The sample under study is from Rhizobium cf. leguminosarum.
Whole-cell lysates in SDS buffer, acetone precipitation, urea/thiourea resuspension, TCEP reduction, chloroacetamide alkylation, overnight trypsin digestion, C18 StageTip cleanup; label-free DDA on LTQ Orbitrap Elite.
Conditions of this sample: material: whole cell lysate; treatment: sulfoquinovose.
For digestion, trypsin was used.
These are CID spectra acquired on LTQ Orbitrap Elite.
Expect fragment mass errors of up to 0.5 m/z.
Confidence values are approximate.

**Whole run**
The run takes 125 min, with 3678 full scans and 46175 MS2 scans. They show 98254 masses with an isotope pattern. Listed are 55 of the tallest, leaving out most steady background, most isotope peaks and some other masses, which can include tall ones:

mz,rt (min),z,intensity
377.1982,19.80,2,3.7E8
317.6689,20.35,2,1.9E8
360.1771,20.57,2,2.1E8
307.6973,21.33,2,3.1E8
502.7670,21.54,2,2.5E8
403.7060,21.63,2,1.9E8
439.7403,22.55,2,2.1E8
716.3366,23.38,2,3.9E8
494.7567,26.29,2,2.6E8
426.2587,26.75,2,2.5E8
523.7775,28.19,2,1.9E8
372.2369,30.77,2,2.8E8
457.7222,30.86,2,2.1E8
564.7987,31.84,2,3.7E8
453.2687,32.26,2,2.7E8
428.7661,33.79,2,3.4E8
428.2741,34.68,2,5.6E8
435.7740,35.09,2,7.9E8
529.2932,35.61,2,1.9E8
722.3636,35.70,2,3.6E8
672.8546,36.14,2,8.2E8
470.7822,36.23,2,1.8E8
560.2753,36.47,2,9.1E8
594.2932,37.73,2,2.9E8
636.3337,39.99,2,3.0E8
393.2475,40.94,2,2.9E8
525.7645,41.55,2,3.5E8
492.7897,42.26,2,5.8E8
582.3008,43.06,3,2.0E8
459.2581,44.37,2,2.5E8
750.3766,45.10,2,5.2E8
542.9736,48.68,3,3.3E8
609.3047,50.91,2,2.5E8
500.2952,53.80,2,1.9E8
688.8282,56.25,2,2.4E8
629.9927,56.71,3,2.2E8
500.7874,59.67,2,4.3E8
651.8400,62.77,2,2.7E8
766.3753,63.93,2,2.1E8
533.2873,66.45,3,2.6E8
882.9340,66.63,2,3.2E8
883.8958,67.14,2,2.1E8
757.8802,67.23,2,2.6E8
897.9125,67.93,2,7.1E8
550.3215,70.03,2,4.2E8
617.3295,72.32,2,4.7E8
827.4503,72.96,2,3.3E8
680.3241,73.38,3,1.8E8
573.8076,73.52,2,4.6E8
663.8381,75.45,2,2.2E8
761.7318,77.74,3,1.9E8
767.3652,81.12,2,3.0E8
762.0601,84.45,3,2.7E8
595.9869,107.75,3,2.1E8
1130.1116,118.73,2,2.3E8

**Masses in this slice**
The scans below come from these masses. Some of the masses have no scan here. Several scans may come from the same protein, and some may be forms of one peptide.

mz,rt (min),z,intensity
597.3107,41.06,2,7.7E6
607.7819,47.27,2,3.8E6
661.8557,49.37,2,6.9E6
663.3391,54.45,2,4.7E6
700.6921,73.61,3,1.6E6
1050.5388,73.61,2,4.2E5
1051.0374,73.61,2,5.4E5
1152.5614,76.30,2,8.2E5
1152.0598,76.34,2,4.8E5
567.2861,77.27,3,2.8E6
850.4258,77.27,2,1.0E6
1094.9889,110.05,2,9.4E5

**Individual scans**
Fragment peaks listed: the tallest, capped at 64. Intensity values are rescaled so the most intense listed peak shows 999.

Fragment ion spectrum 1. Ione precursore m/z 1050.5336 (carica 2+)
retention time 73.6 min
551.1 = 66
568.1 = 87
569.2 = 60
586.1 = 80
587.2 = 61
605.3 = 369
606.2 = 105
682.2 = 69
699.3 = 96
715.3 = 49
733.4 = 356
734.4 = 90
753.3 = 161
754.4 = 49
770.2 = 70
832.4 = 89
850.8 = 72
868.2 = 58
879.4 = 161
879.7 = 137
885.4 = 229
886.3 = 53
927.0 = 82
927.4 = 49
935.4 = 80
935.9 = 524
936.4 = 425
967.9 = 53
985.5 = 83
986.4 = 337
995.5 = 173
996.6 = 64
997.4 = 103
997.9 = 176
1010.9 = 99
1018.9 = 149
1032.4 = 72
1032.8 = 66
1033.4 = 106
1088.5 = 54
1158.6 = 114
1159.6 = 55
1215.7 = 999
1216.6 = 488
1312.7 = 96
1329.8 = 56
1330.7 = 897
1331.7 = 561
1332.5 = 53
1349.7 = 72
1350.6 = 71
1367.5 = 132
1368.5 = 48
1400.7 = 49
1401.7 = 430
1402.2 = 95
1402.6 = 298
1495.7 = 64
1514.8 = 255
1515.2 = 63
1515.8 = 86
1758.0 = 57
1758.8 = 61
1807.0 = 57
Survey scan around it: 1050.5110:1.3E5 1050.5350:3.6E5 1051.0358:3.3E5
Best match: NDLGGELAN(+0.98)GYYVKPTIFK (prob. 0.99)
Protein: Aldehyde dehydrogenase (A4U53_32305, A0A179BDQ8, Rhizobium leguminosarum)
Annotated peaks: 605.3 = y5, 733.4 = y6, 832.4 = y7, 995.5 = y8, 1158.6 = y9, 1215.7 = y10, 1330.7 = y11, 1401.7 = y12, 1514.8 = y13, 1758.0 = y16, 879.4 = y16++, 935.9 = y17++, 586.1 = b6, 699.3 = b7, 770.2 = b8, 885.4 = b9, 1367.5 = b13, 1495.7 = b14, 1807.0 = b17, 715.3 = y6-H2O, 1312.7 = y11-H2O, 927.0 = y17-H2O++, 568.1 = b6-H2O, 682.2 = b7-NH3, 753.3 = b8-NH3, 868.2 = b9-NH3, 1088.5 = b11-NH3, 1349.7 = b13-H2O, 606.2 = y5 13C, 734.4 = y6 13C, 754.4 = b8-NH3 13C, 886.3 = b9 13C, 996.6 = y8 13C, 1159.6 = y9 13C, 1216.6 = y10 13C, 1331.7 = y11 13C, 1368.5 = b13 13C, 1758.8 = y16 13C

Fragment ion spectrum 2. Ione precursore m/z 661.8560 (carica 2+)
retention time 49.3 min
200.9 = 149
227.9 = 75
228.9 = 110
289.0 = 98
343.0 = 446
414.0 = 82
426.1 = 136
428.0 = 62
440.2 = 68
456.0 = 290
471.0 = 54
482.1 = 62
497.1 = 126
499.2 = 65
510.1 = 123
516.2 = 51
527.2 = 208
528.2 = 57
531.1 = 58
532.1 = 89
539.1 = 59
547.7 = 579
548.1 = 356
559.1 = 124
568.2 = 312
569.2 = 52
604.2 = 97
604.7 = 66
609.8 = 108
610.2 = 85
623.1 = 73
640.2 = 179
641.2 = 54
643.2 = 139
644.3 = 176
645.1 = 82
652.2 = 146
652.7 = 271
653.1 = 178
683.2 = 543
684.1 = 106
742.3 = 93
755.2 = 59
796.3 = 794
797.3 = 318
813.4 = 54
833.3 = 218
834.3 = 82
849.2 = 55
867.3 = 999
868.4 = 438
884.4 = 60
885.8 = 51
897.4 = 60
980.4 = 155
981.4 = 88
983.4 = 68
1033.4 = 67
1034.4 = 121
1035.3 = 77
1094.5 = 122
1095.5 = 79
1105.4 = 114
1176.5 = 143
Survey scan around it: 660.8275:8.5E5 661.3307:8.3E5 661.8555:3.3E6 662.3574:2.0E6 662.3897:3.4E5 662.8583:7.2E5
Best match: DINLALDAAHAAK (prob. 0.99)
Protein: Aldehyde dehydrogenase (A4U53_32305, A0A179BDQ8, Rhizobium leguminosarum)
Annotated peaks: 289.0 = y3, 426.1 = y4, 497.1 = y5, 568.2 = y6, 683.2 = y7, 796.3 = y8, 867.3 = y9, 980.4 = y10, 1094.5 = y11, 547.7 = y11++, 604.2 = y12++, 228.9 = b2, 343.0 = b3, 456.0 = b4, 527.2 = b5, 640.2 = b6, 755.2 = b7, 897.4 = b9, 1034.4 = b10, 1105.4 = b11, 1176.5 = b12, 510.1 = b5-NH3, 623.1 = b6-NH3, 428.0 = a4, 499.2 = a5, 200.9 = a2 or y2-NH3, 652.7 = precursor-H2O++, 528.2 = b5 13C, 569.2 = y6 13C, 641.2 = b6 13C, 684.1 = y7 13C, 797.3 = y8 13C, 868.4 = y9 13C, 981.4 = y10 13C, 1035.3 = b10 13C, 1095.5 = y11 13C

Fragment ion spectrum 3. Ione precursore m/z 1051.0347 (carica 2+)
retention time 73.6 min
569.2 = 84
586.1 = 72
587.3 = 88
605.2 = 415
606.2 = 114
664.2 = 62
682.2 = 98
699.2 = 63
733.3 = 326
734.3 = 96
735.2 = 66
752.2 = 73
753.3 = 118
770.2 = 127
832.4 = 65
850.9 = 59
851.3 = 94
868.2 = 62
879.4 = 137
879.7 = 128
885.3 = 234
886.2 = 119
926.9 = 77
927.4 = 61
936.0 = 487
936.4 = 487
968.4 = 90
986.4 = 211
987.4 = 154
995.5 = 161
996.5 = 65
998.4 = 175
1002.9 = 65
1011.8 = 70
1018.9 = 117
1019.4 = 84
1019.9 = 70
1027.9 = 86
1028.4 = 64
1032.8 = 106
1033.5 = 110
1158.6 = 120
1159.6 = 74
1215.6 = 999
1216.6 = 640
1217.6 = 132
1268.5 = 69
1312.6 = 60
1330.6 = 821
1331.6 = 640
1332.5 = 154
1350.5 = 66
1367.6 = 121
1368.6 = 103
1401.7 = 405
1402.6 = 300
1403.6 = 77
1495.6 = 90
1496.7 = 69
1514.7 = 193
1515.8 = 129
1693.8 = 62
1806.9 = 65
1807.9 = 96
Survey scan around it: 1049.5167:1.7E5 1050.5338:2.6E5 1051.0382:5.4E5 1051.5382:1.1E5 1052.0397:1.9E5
Best match: NDLGGELAN(+0.98)GYYVKPTIFK at M+1 (prob. 0.90)
Protein: Aldehyde dehydrogenase (A4U53_32305, A0A179BDQ8, Rhizobium leguminosarum)
Annotated peaks: 605.2 = y5, 733.3 = y6, 832.4 = y7, 995.5 = y8, 1158.6 = y9, 1215.6 = y10, 1330.6 = y11, 1401.7 = y12, 1514.7 = y13, 850.9 = y15++, 879.4 = y16++, 936.4 = y17++, 586.1 = b6, 699.2 = b7, 770.2 = b8, 885.3 = b9, 1268.5 = b12, 1367.6 = b13, 1495.6 = b14, 1693.8 = b16, 1806.9 = b17, 587.3 = y5-H2O, 1312.6 = y11-H2O, 569.2 = b6-NH3, 682.2 = b7-NH3, 752.2 = b8-H2O, 753.3 = b8-NH3, 868.2 = b9-NH3, 1350.5 = b13-NH3, 606.2 = y5 13C, 734.3 = y6 13C, 886.2 = b9 13C, 996.5 = y8 13C, 1159.6 = y9 13C, 1216.6 = y10 13C, 1331.6 = y11 13C, 1368.6 = b13 13C, 1402.6 = y12 13C, 1515.8 = y13 13C

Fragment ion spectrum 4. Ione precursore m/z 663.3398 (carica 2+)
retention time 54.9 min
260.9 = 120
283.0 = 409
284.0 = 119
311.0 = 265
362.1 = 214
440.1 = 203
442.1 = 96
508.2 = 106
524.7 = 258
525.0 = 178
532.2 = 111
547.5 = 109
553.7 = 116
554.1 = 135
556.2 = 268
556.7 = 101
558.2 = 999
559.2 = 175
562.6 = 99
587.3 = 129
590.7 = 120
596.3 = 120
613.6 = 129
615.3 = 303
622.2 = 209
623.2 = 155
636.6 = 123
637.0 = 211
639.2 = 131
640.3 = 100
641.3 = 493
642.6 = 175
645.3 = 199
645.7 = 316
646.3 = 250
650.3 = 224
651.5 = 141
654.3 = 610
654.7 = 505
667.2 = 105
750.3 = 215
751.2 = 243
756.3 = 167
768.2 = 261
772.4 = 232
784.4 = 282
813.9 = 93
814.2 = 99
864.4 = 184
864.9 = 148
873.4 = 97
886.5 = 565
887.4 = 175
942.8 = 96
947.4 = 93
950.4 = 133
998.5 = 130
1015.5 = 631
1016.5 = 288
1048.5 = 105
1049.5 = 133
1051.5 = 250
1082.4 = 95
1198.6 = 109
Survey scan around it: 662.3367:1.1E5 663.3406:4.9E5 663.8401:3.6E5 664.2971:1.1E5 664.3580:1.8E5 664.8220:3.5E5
Best match: YFENLTPVTGGK (prob. 0.99)
Protein: Aldehyde dehydrogenase (A4U53_32305, A0A179BDQ8, Rhizobium leguminosarum)
Annotated peaks: 260.9 = y3, 362.1 = y4, 558.2 = y6, 772.4 = y8, 886.5 = y9, 1015.5 = y10, 508.2 = y10++, 311.0 = b2, 440.1 = b3, 554.1 = b4, 667.2 = b5, 768.2 = b6, 750.3 = b6-H2O, 751.2 = b6-NH3, 947.4 = b8-NH3, 1048.5 = b9-NH3, 283.0 = a2, 639.2 = a5, 654.3 = precursor-H2O++, 559.2 = y6 13C, 887.4 = y9 13C, 1016.5 = y10 13C

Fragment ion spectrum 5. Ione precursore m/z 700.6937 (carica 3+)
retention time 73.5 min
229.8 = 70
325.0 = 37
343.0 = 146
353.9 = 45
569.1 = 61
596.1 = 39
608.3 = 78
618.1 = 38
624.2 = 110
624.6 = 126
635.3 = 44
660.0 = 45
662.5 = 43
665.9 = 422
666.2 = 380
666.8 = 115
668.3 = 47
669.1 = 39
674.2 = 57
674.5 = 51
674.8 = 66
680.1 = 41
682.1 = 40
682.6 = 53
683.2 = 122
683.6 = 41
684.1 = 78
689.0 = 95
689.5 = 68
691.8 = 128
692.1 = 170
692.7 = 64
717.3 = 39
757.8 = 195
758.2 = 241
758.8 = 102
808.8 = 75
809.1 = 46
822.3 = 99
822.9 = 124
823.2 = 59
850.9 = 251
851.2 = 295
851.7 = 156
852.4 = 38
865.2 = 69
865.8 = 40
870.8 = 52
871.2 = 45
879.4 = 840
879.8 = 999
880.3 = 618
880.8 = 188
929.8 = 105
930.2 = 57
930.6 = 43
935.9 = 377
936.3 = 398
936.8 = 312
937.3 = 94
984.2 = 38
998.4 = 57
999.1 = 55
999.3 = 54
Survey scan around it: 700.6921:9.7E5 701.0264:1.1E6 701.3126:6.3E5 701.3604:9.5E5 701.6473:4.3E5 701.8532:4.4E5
Best match: NDLGGELAN(+0.98)GYYVKPTIFK (prob. 0.85)
Protein: Aldehyde dehydrogenase (A4U53_32305, A0A179BDQ8, Rhizobium leguminosarum)
Annotated peaks: 608.3 = y10++, 665.9 = y11++, 758.2 = y13++, 822.9 = y14++, 851.2 = y15++, 879.8 = y16++, 936.3 = y17++, 624.6 = y17+++, 343.0 = b3

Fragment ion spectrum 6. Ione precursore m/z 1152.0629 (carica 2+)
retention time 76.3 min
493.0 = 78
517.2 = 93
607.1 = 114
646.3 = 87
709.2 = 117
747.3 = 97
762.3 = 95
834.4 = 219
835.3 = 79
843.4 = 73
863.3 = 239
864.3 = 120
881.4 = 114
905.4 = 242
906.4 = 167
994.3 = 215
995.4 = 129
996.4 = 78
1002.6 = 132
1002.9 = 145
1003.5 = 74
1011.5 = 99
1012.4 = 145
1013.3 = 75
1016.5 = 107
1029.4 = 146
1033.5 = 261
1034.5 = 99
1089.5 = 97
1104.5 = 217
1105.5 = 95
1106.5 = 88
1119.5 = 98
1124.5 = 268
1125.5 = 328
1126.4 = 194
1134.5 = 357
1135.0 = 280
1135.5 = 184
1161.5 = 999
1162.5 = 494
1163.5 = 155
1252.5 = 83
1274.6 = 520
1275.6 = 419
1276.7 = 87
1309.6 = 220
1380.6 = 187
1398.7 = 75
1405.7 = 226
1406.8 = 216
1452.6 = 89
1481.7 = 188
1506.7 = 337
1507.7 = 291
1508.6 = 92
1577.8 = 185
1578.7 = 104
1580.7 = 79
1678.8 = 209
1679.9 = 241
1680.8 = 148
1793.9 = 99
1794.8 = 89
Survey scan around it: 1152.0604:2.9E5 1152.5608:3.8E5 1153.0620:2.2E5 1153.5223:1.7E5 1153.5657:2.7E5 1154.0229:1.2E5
Best match: QGNPLDTATMIGAQASTEQLEK (prob. 0.99)
Protein: Aldehyde dehydrogenase (A4U53_32305, A0A179BDQ8, Rhizobium leguminosarum)
Annotated peaks: 517.2 = y4, 646.3 = y5, 747.3 = y6, 834.4 = y7, 905.4 = y8, 1033.5 = y9, 1104.5 = y10, 1161.5 = y11, 1274.6 = y12, 1405.7 = y13, 1506.7 = y14, 1577.8 = y15, 1678.8 = y16, 1793.9 = y17, 1002.6 = y19++, 1029.4 = b10, 1398.7 = b14, 1016.5 = y9-NH3, 493.0 = b5-NH3, 881.4 = b9-NH3, 1011.5 = b10-H2O, 1012.4 = b10-NH3, 1124.5 = b11-H2O, 1125.5 = b11-NH3, 1252.5 = b13-H2O, 1380.6 = b14-H2O, 1452.6 = b15-NH3, 835.3 = y7 13C, 906.4 = y8 13C, 1013.3 = b10-NH3 13C, 1034.5 = y9 13C, 1105.5 = y10 13C, 1126.4 = b11-NH3 13C, 1162.5 = y11 13C, 1275.6 = y12 13C, 1406.8 = y13 13C, 1507.7 = y14 13C, 1578.7 = y15 13C, 1679.9 = y16 13C, 1794.8 = y17 13C

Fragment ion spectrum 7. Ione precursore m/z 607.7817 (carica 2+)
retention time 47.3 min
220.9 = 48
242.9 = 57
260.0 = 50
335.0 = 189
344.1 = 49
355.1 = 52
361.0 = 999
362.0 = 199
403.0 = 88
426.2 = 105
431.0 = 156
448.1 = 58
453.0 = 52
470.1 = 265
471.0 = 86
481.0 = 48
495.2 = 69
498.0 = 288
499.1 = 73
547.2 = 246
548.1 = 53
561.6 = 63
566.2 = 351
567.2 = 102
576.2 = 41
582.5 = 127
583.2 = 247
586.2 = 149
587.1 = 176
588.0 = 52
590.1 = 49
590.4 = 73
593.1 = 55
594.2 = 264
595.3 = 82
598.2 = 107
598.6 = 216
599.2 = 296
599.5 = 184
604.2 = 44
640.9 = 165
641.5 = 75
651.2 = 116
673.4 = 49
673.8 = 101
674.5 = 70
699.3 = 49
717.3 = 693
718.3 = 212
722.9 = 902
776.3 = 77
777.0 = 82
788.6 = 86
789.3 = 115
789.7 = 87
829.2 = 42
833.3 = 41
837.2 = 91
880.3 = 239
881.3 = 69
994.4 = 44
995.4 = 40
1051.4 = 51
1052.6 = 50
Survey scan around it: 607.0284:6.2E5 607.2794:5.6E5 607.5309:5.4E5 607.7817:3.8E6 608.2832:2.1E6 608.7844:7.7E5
Best match: YGNYIGGEWR (prob. 0.99)
Protein: Aldehyde dehydrogenase (A4U53_32305, A0A179BDQ8, Rhizobium leguminosarum)
Annotated peaks: 361.0 = y2, 547.2 = y4, 604.2 = y5, 717.3 = y6, 880.3 = y7, 994.4 = y8, 1051.4 = y9, 220.9 = b2, 335.0 = b3, 498.0 = b4, 344.1 = y2-NH3, 699.3 = y6-H2O, 481.0 = b4-NH3, 593.1 = b5-H2O, 594.2 = b5-NH3, 651.2 = b6-NH3, 837.2 = b8-NH3, 470.1 = a4, 583.2 = a5, 598.6 = precursor-H2O++, 362.0 = y2 13C, 499.1 = b4 13C, 548.1 = y4 13C, 595.3 = b5-NH3 13C, 718.3 = y6 13C, 881.3 = y7 13C

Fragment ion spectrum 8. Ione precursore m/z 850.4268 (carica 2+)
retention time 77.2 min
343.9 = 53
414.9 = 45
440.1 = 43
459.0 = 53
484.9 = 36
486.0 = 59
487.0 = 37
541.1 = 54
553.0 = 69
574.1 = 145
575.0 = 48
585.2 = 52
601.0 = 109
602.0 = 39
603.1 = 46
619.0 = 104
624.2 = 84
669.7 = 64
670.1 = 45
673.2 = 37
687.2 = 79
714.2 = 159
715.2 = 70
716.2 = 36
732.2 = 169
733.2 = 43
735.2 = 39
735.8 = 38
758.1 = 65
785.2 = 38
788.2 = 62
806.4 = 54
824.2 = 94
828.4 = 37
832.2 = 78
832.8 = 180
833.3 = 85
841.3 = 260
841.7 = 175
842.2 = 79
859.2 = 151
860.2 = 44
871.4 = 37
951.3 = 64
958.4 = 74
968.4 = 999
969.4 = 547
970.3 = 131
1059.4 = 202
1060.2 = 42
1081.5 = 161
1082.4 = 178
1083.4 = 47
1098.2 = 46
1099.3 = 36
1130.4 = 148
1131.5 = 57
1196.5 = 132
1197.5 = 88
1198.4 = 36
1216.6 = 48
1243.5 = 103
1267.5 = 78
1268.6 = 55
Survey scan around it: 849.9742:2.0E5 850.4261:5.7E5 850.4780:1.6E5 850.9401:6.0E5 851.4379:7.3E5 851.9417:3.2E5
Best match: ETMAADIPLAIDHFR (prob. 0.99)
Protein: Aldehyde dehydrogenase (A4U53_32305, A0A179BDQ8, Rhizobium leguminosarum)
Annotated peaks: 459.0 = y3, 574.1 = y4, 687.2 = y5, 758.1 = y6, 871.4 = y7, 968.4 = y8, 1081.5 = y9, 1196.5 = y10, 1267.5 = y11, 669.7 = y12++, 619.0 = b6, 732.2 = b7, 951.3 = y8-NH3, 343.9 = b3-H2O, 486.0 = b5-H2O, 601.0 = b6-H2O, 714.2 = b7-H2O, 841.3 = precursor-H2O++, 575.0 = y4 13C, 715.2 = b7-H2O 13C, 733.2 = b7 13C, 969.4 = y8 13C, 1197.5 = y10 13C, 1268.6 = y11 13C

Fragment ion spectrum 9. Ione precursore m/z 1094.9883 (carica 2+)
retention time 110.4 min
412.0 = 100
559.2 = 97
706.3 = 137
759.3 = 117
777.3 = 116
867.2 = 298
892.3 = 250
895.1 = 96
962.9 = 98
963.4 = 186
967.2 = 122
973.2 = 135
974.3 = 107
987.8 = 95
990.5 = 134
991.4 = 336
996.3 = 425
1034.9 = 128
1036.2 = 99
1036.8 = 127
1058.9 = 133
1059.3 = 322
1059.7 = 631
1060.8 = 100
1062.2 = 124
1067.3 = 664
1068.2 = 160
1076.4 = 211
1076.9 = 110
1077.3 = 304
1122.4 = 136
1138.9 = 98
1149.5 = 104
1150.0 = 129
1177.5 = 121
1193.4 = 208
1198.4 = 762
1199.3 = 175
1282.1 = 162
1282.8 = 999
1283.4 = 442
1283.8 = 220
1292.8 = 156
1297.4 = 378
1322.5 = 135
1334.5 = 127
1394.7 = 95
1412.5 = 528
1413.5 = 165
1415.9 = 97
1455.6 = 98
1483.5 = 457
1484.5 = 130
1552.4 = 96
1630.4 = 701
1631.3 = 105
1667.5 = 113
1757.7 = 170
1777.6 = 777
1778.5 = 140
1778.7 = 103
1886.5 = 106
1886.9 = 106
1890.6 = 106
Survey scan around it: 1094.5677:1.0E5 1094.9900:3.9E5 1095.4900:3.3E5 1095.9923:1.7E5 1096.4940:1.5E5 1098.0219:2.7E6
Best match: SPNIFFADVMAEDDDFLDK (prob. 0.99)
Protein: Aldehyde dehydrogenase (A4U53_32305, A0A179BDQ8, Rhizobium leguminosarum)
Annotated peaks: 867.2 = y7, 996.3 = y8, 1067.3 = y9, 1198.4 = y10, 1297.4 = y11, 1412.5 = y12, 1483.5 = y13, 1630.4 = y14, 1777.6 = y15, 1890.6 = y16, 412.0 = b4, 559.2 = b5, 706.3 = b6, 777.3 = b7, 892.3 = b8, 991.4 = b9, 1122.4 = b10, 1193.4 = b11, 1322.5 = b12, 1552.4 = b14, 1667.5 = b15, 759.3 = b7-H2O, 1068.2 = y9 13C, 1199.3 = y10 13C, 1413.5 = y12 13C, 1484.5 = y13 13C, 1631.3 = y14 13C, 1778.5 = y15 13C

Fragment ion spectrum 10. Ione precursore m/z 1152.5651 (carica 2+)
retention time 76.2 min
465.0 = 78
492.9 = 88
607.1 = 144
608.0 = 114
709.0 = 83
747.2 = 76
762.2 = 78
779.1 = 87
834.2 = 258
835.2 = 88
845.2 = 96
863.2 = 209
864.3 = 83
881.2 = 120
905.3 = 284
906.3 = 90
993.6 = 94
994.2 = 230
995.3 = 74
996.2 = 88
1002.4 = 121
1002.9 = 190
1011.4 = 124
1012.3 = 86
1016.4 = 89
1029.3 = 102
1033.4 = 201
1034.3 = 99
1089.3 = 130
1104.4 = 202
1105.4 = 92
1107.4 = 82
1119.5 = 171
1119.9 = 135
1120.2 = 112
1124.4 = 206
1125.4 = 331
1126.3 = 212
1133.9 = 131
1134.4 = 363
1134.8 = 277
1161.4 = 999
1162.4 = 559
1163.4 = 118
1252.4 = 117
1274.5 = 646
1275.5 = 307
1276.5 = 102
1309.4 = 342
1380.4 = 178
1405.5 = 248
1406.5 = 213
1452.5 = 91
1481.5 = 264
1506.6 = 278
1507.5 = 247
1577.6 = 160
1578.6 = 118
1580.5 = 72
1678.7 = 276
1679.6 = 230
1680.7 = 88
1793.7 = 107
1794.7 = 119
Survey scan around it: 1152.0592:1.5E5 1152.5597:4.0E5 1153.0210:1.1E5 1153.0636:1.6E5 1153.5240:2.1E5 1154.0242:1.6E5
Best match: QGNPLDTATMIGAQASTEQLEK at M+1 (prob. 0.99)
Protein: Aldehyde dehydrogenase (A4U53_32305, A0A179BDQ8, Rhizobium leguminosarum)
Annotated peaks: 747.2 = y6, 834.2 = y7, 905.3 = y8, 1033.4 = y9, 1104.4 = y10, 1161.4 = y11, 1274.5 = y12, 1405.5 = y13, 1506.6 = y14, 1577.6 = y15, 1678.7 = y16, 1793.7 = y17, 1002.4 = y19++, 1029.3 = b10, 1016.4 = y9-NH3, 607.1 = b6-H2O, 779.1 = b8-H2O, 881.2 = b9-NH3, 1011.4 = b10-H2O, 1124.4 = b11-H2O, 1125.4 = b11-NH3, 1252.4 = b13-H2O, 1452.5 = b15-NH3, 835.2 = y7 13C, 906.3 = y8 13C, 1034.3 = y9 13C, 1105.4 = y10 13C, 1126.3 = b11-NH3 13C, 1162.4 = y11 13C, 1275.5 = y12 13C, 1406.5 = y13 13C, 1507.5 = y14 13C, 1578.6 = y15 13C, 1679.6 = y16 13C, 1794.7 = y17 13C

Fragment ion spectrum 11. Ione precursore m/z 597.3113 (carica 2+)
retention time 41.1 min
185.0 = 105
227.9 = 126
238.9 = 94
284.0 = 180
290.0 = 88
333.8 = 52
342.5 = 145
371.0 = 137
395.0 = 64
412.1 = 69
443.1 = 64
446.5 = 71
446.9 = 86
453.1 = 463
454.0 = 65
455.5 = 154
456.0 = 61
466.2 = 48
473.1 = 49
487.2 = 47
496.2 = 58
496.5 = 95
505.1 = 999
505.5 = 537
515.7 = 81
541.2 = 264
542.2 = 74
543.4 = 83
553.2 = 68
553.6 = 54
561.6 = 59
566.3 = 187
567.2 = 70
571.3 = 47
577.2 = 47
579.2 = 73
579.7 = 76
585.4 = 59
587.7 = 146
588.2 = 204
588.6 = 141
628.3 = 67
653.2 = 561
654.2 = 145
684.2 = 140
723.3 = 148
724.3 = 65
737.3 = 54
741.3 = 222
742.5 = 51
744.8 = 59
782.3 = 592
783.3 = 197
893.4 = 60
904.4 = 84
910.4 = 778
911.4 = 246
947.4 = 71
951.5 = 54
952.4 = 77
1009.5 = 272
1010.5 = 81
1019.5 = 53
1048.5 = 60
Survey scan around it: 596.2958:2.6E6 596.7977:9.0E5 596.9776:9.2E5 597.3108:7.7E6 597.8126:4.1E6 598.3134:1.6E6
Best match: ALVQESIYDR (prob. 0.99)
Protein: Aldehyde dehydrogenase (A4U53_32305, A0A179BDQ8, Rhizobium leguminosarum)
Annotated peaks: 290.0 = y2, 453.1 = y3, 566.3 = y4, 653.2 = y5, 782.3 = y6, 910.4 = y7, 1009.5 = y8, 505.1 = y8++, 185.0 = b2, 284.0 = b3, 412.1 = b4, 541.2 = b5, 628.3 = b6, 741.3 = b7, 904.4 = b8, 1019.5 = b9, 893.4 = y7-NH3, 723.3 = b7-H2O, 588.2 = precursor-H2O++, 454.0 = y3 13C, 542.2 = b5 13C, 567.2 = y4 13C, 654.2 = y5 13C, 742.5 = b7 13C, 783.3 = y6 13C, 911.4 = y7 13C, 1010.5 = y8 13C

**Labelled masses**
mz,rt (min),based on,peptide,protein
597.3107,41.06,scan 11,ALVQESIYDR,Aldehyde dehydrogenase (A0A179BDQ8)
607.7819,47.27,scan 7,YGNYIGGEWR,Aldehyde dehydrogenase (A0A179BDQ8)
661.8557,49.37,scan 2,DINLALDAAHAAK,Aldehyde dehydrogenase (A0A179BDQ8)
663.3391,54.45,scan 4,YFENLTPVTGGK,Aldehyde dehydrogenase (A0A179BDQ8)
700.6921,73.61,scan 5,NDLGGELAN(+0.98)GYYVKPTIFK,Aldehyde dehydrogenase (A0A179BDQ8)
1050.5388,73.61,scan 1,NDLGGELAN(+0.98)GYYVKPTIFK,Aldehyde dehydrogenase (A0A179BDQ8)
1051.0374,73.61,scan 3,NDLGGELAN(+0.98)GYYVKPTIFK at M+1,Aldehyde dehydrogenase (A0A179BDQ8)
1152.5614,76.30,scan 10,QGNPLDTATMIGAQASTEQLEK at M+1,Aldehyde dehydrogenase (A0A179BDQ8)
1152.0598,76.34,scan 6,QGNPLDTATMIGAQASTEQLEK,Aldehyde dehydrogenase (A0A179BDQ8)
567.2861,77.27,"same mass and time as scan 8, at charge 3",ETMAADIPLAIDHFR,Aldehyde dehydrogenase (A0A179BDQ8)
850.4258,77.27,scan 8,ETMAADIPLAIDHFR,Aldehyde dehydrogenase (A0A179BDQ8)
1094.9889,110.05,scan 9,SPNIFFADVMAEDDDFLDK,Aldehyde dehydrogenase (A0A179BDQ8)

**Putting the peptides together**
- Scans 1, 2, 3, 4, 5, 6, 7, 8, 9, 10 and 11: 8 peptides of Aldehyde dehydrogenase (A4U53_32305, A0A179BDQ8, Rhizobium leguminosarum). These scans cover residues 15-24, 31-42, 53-65, 108-122, 263-281, 303-312, 326-347 and 369-387 of its 502 residues.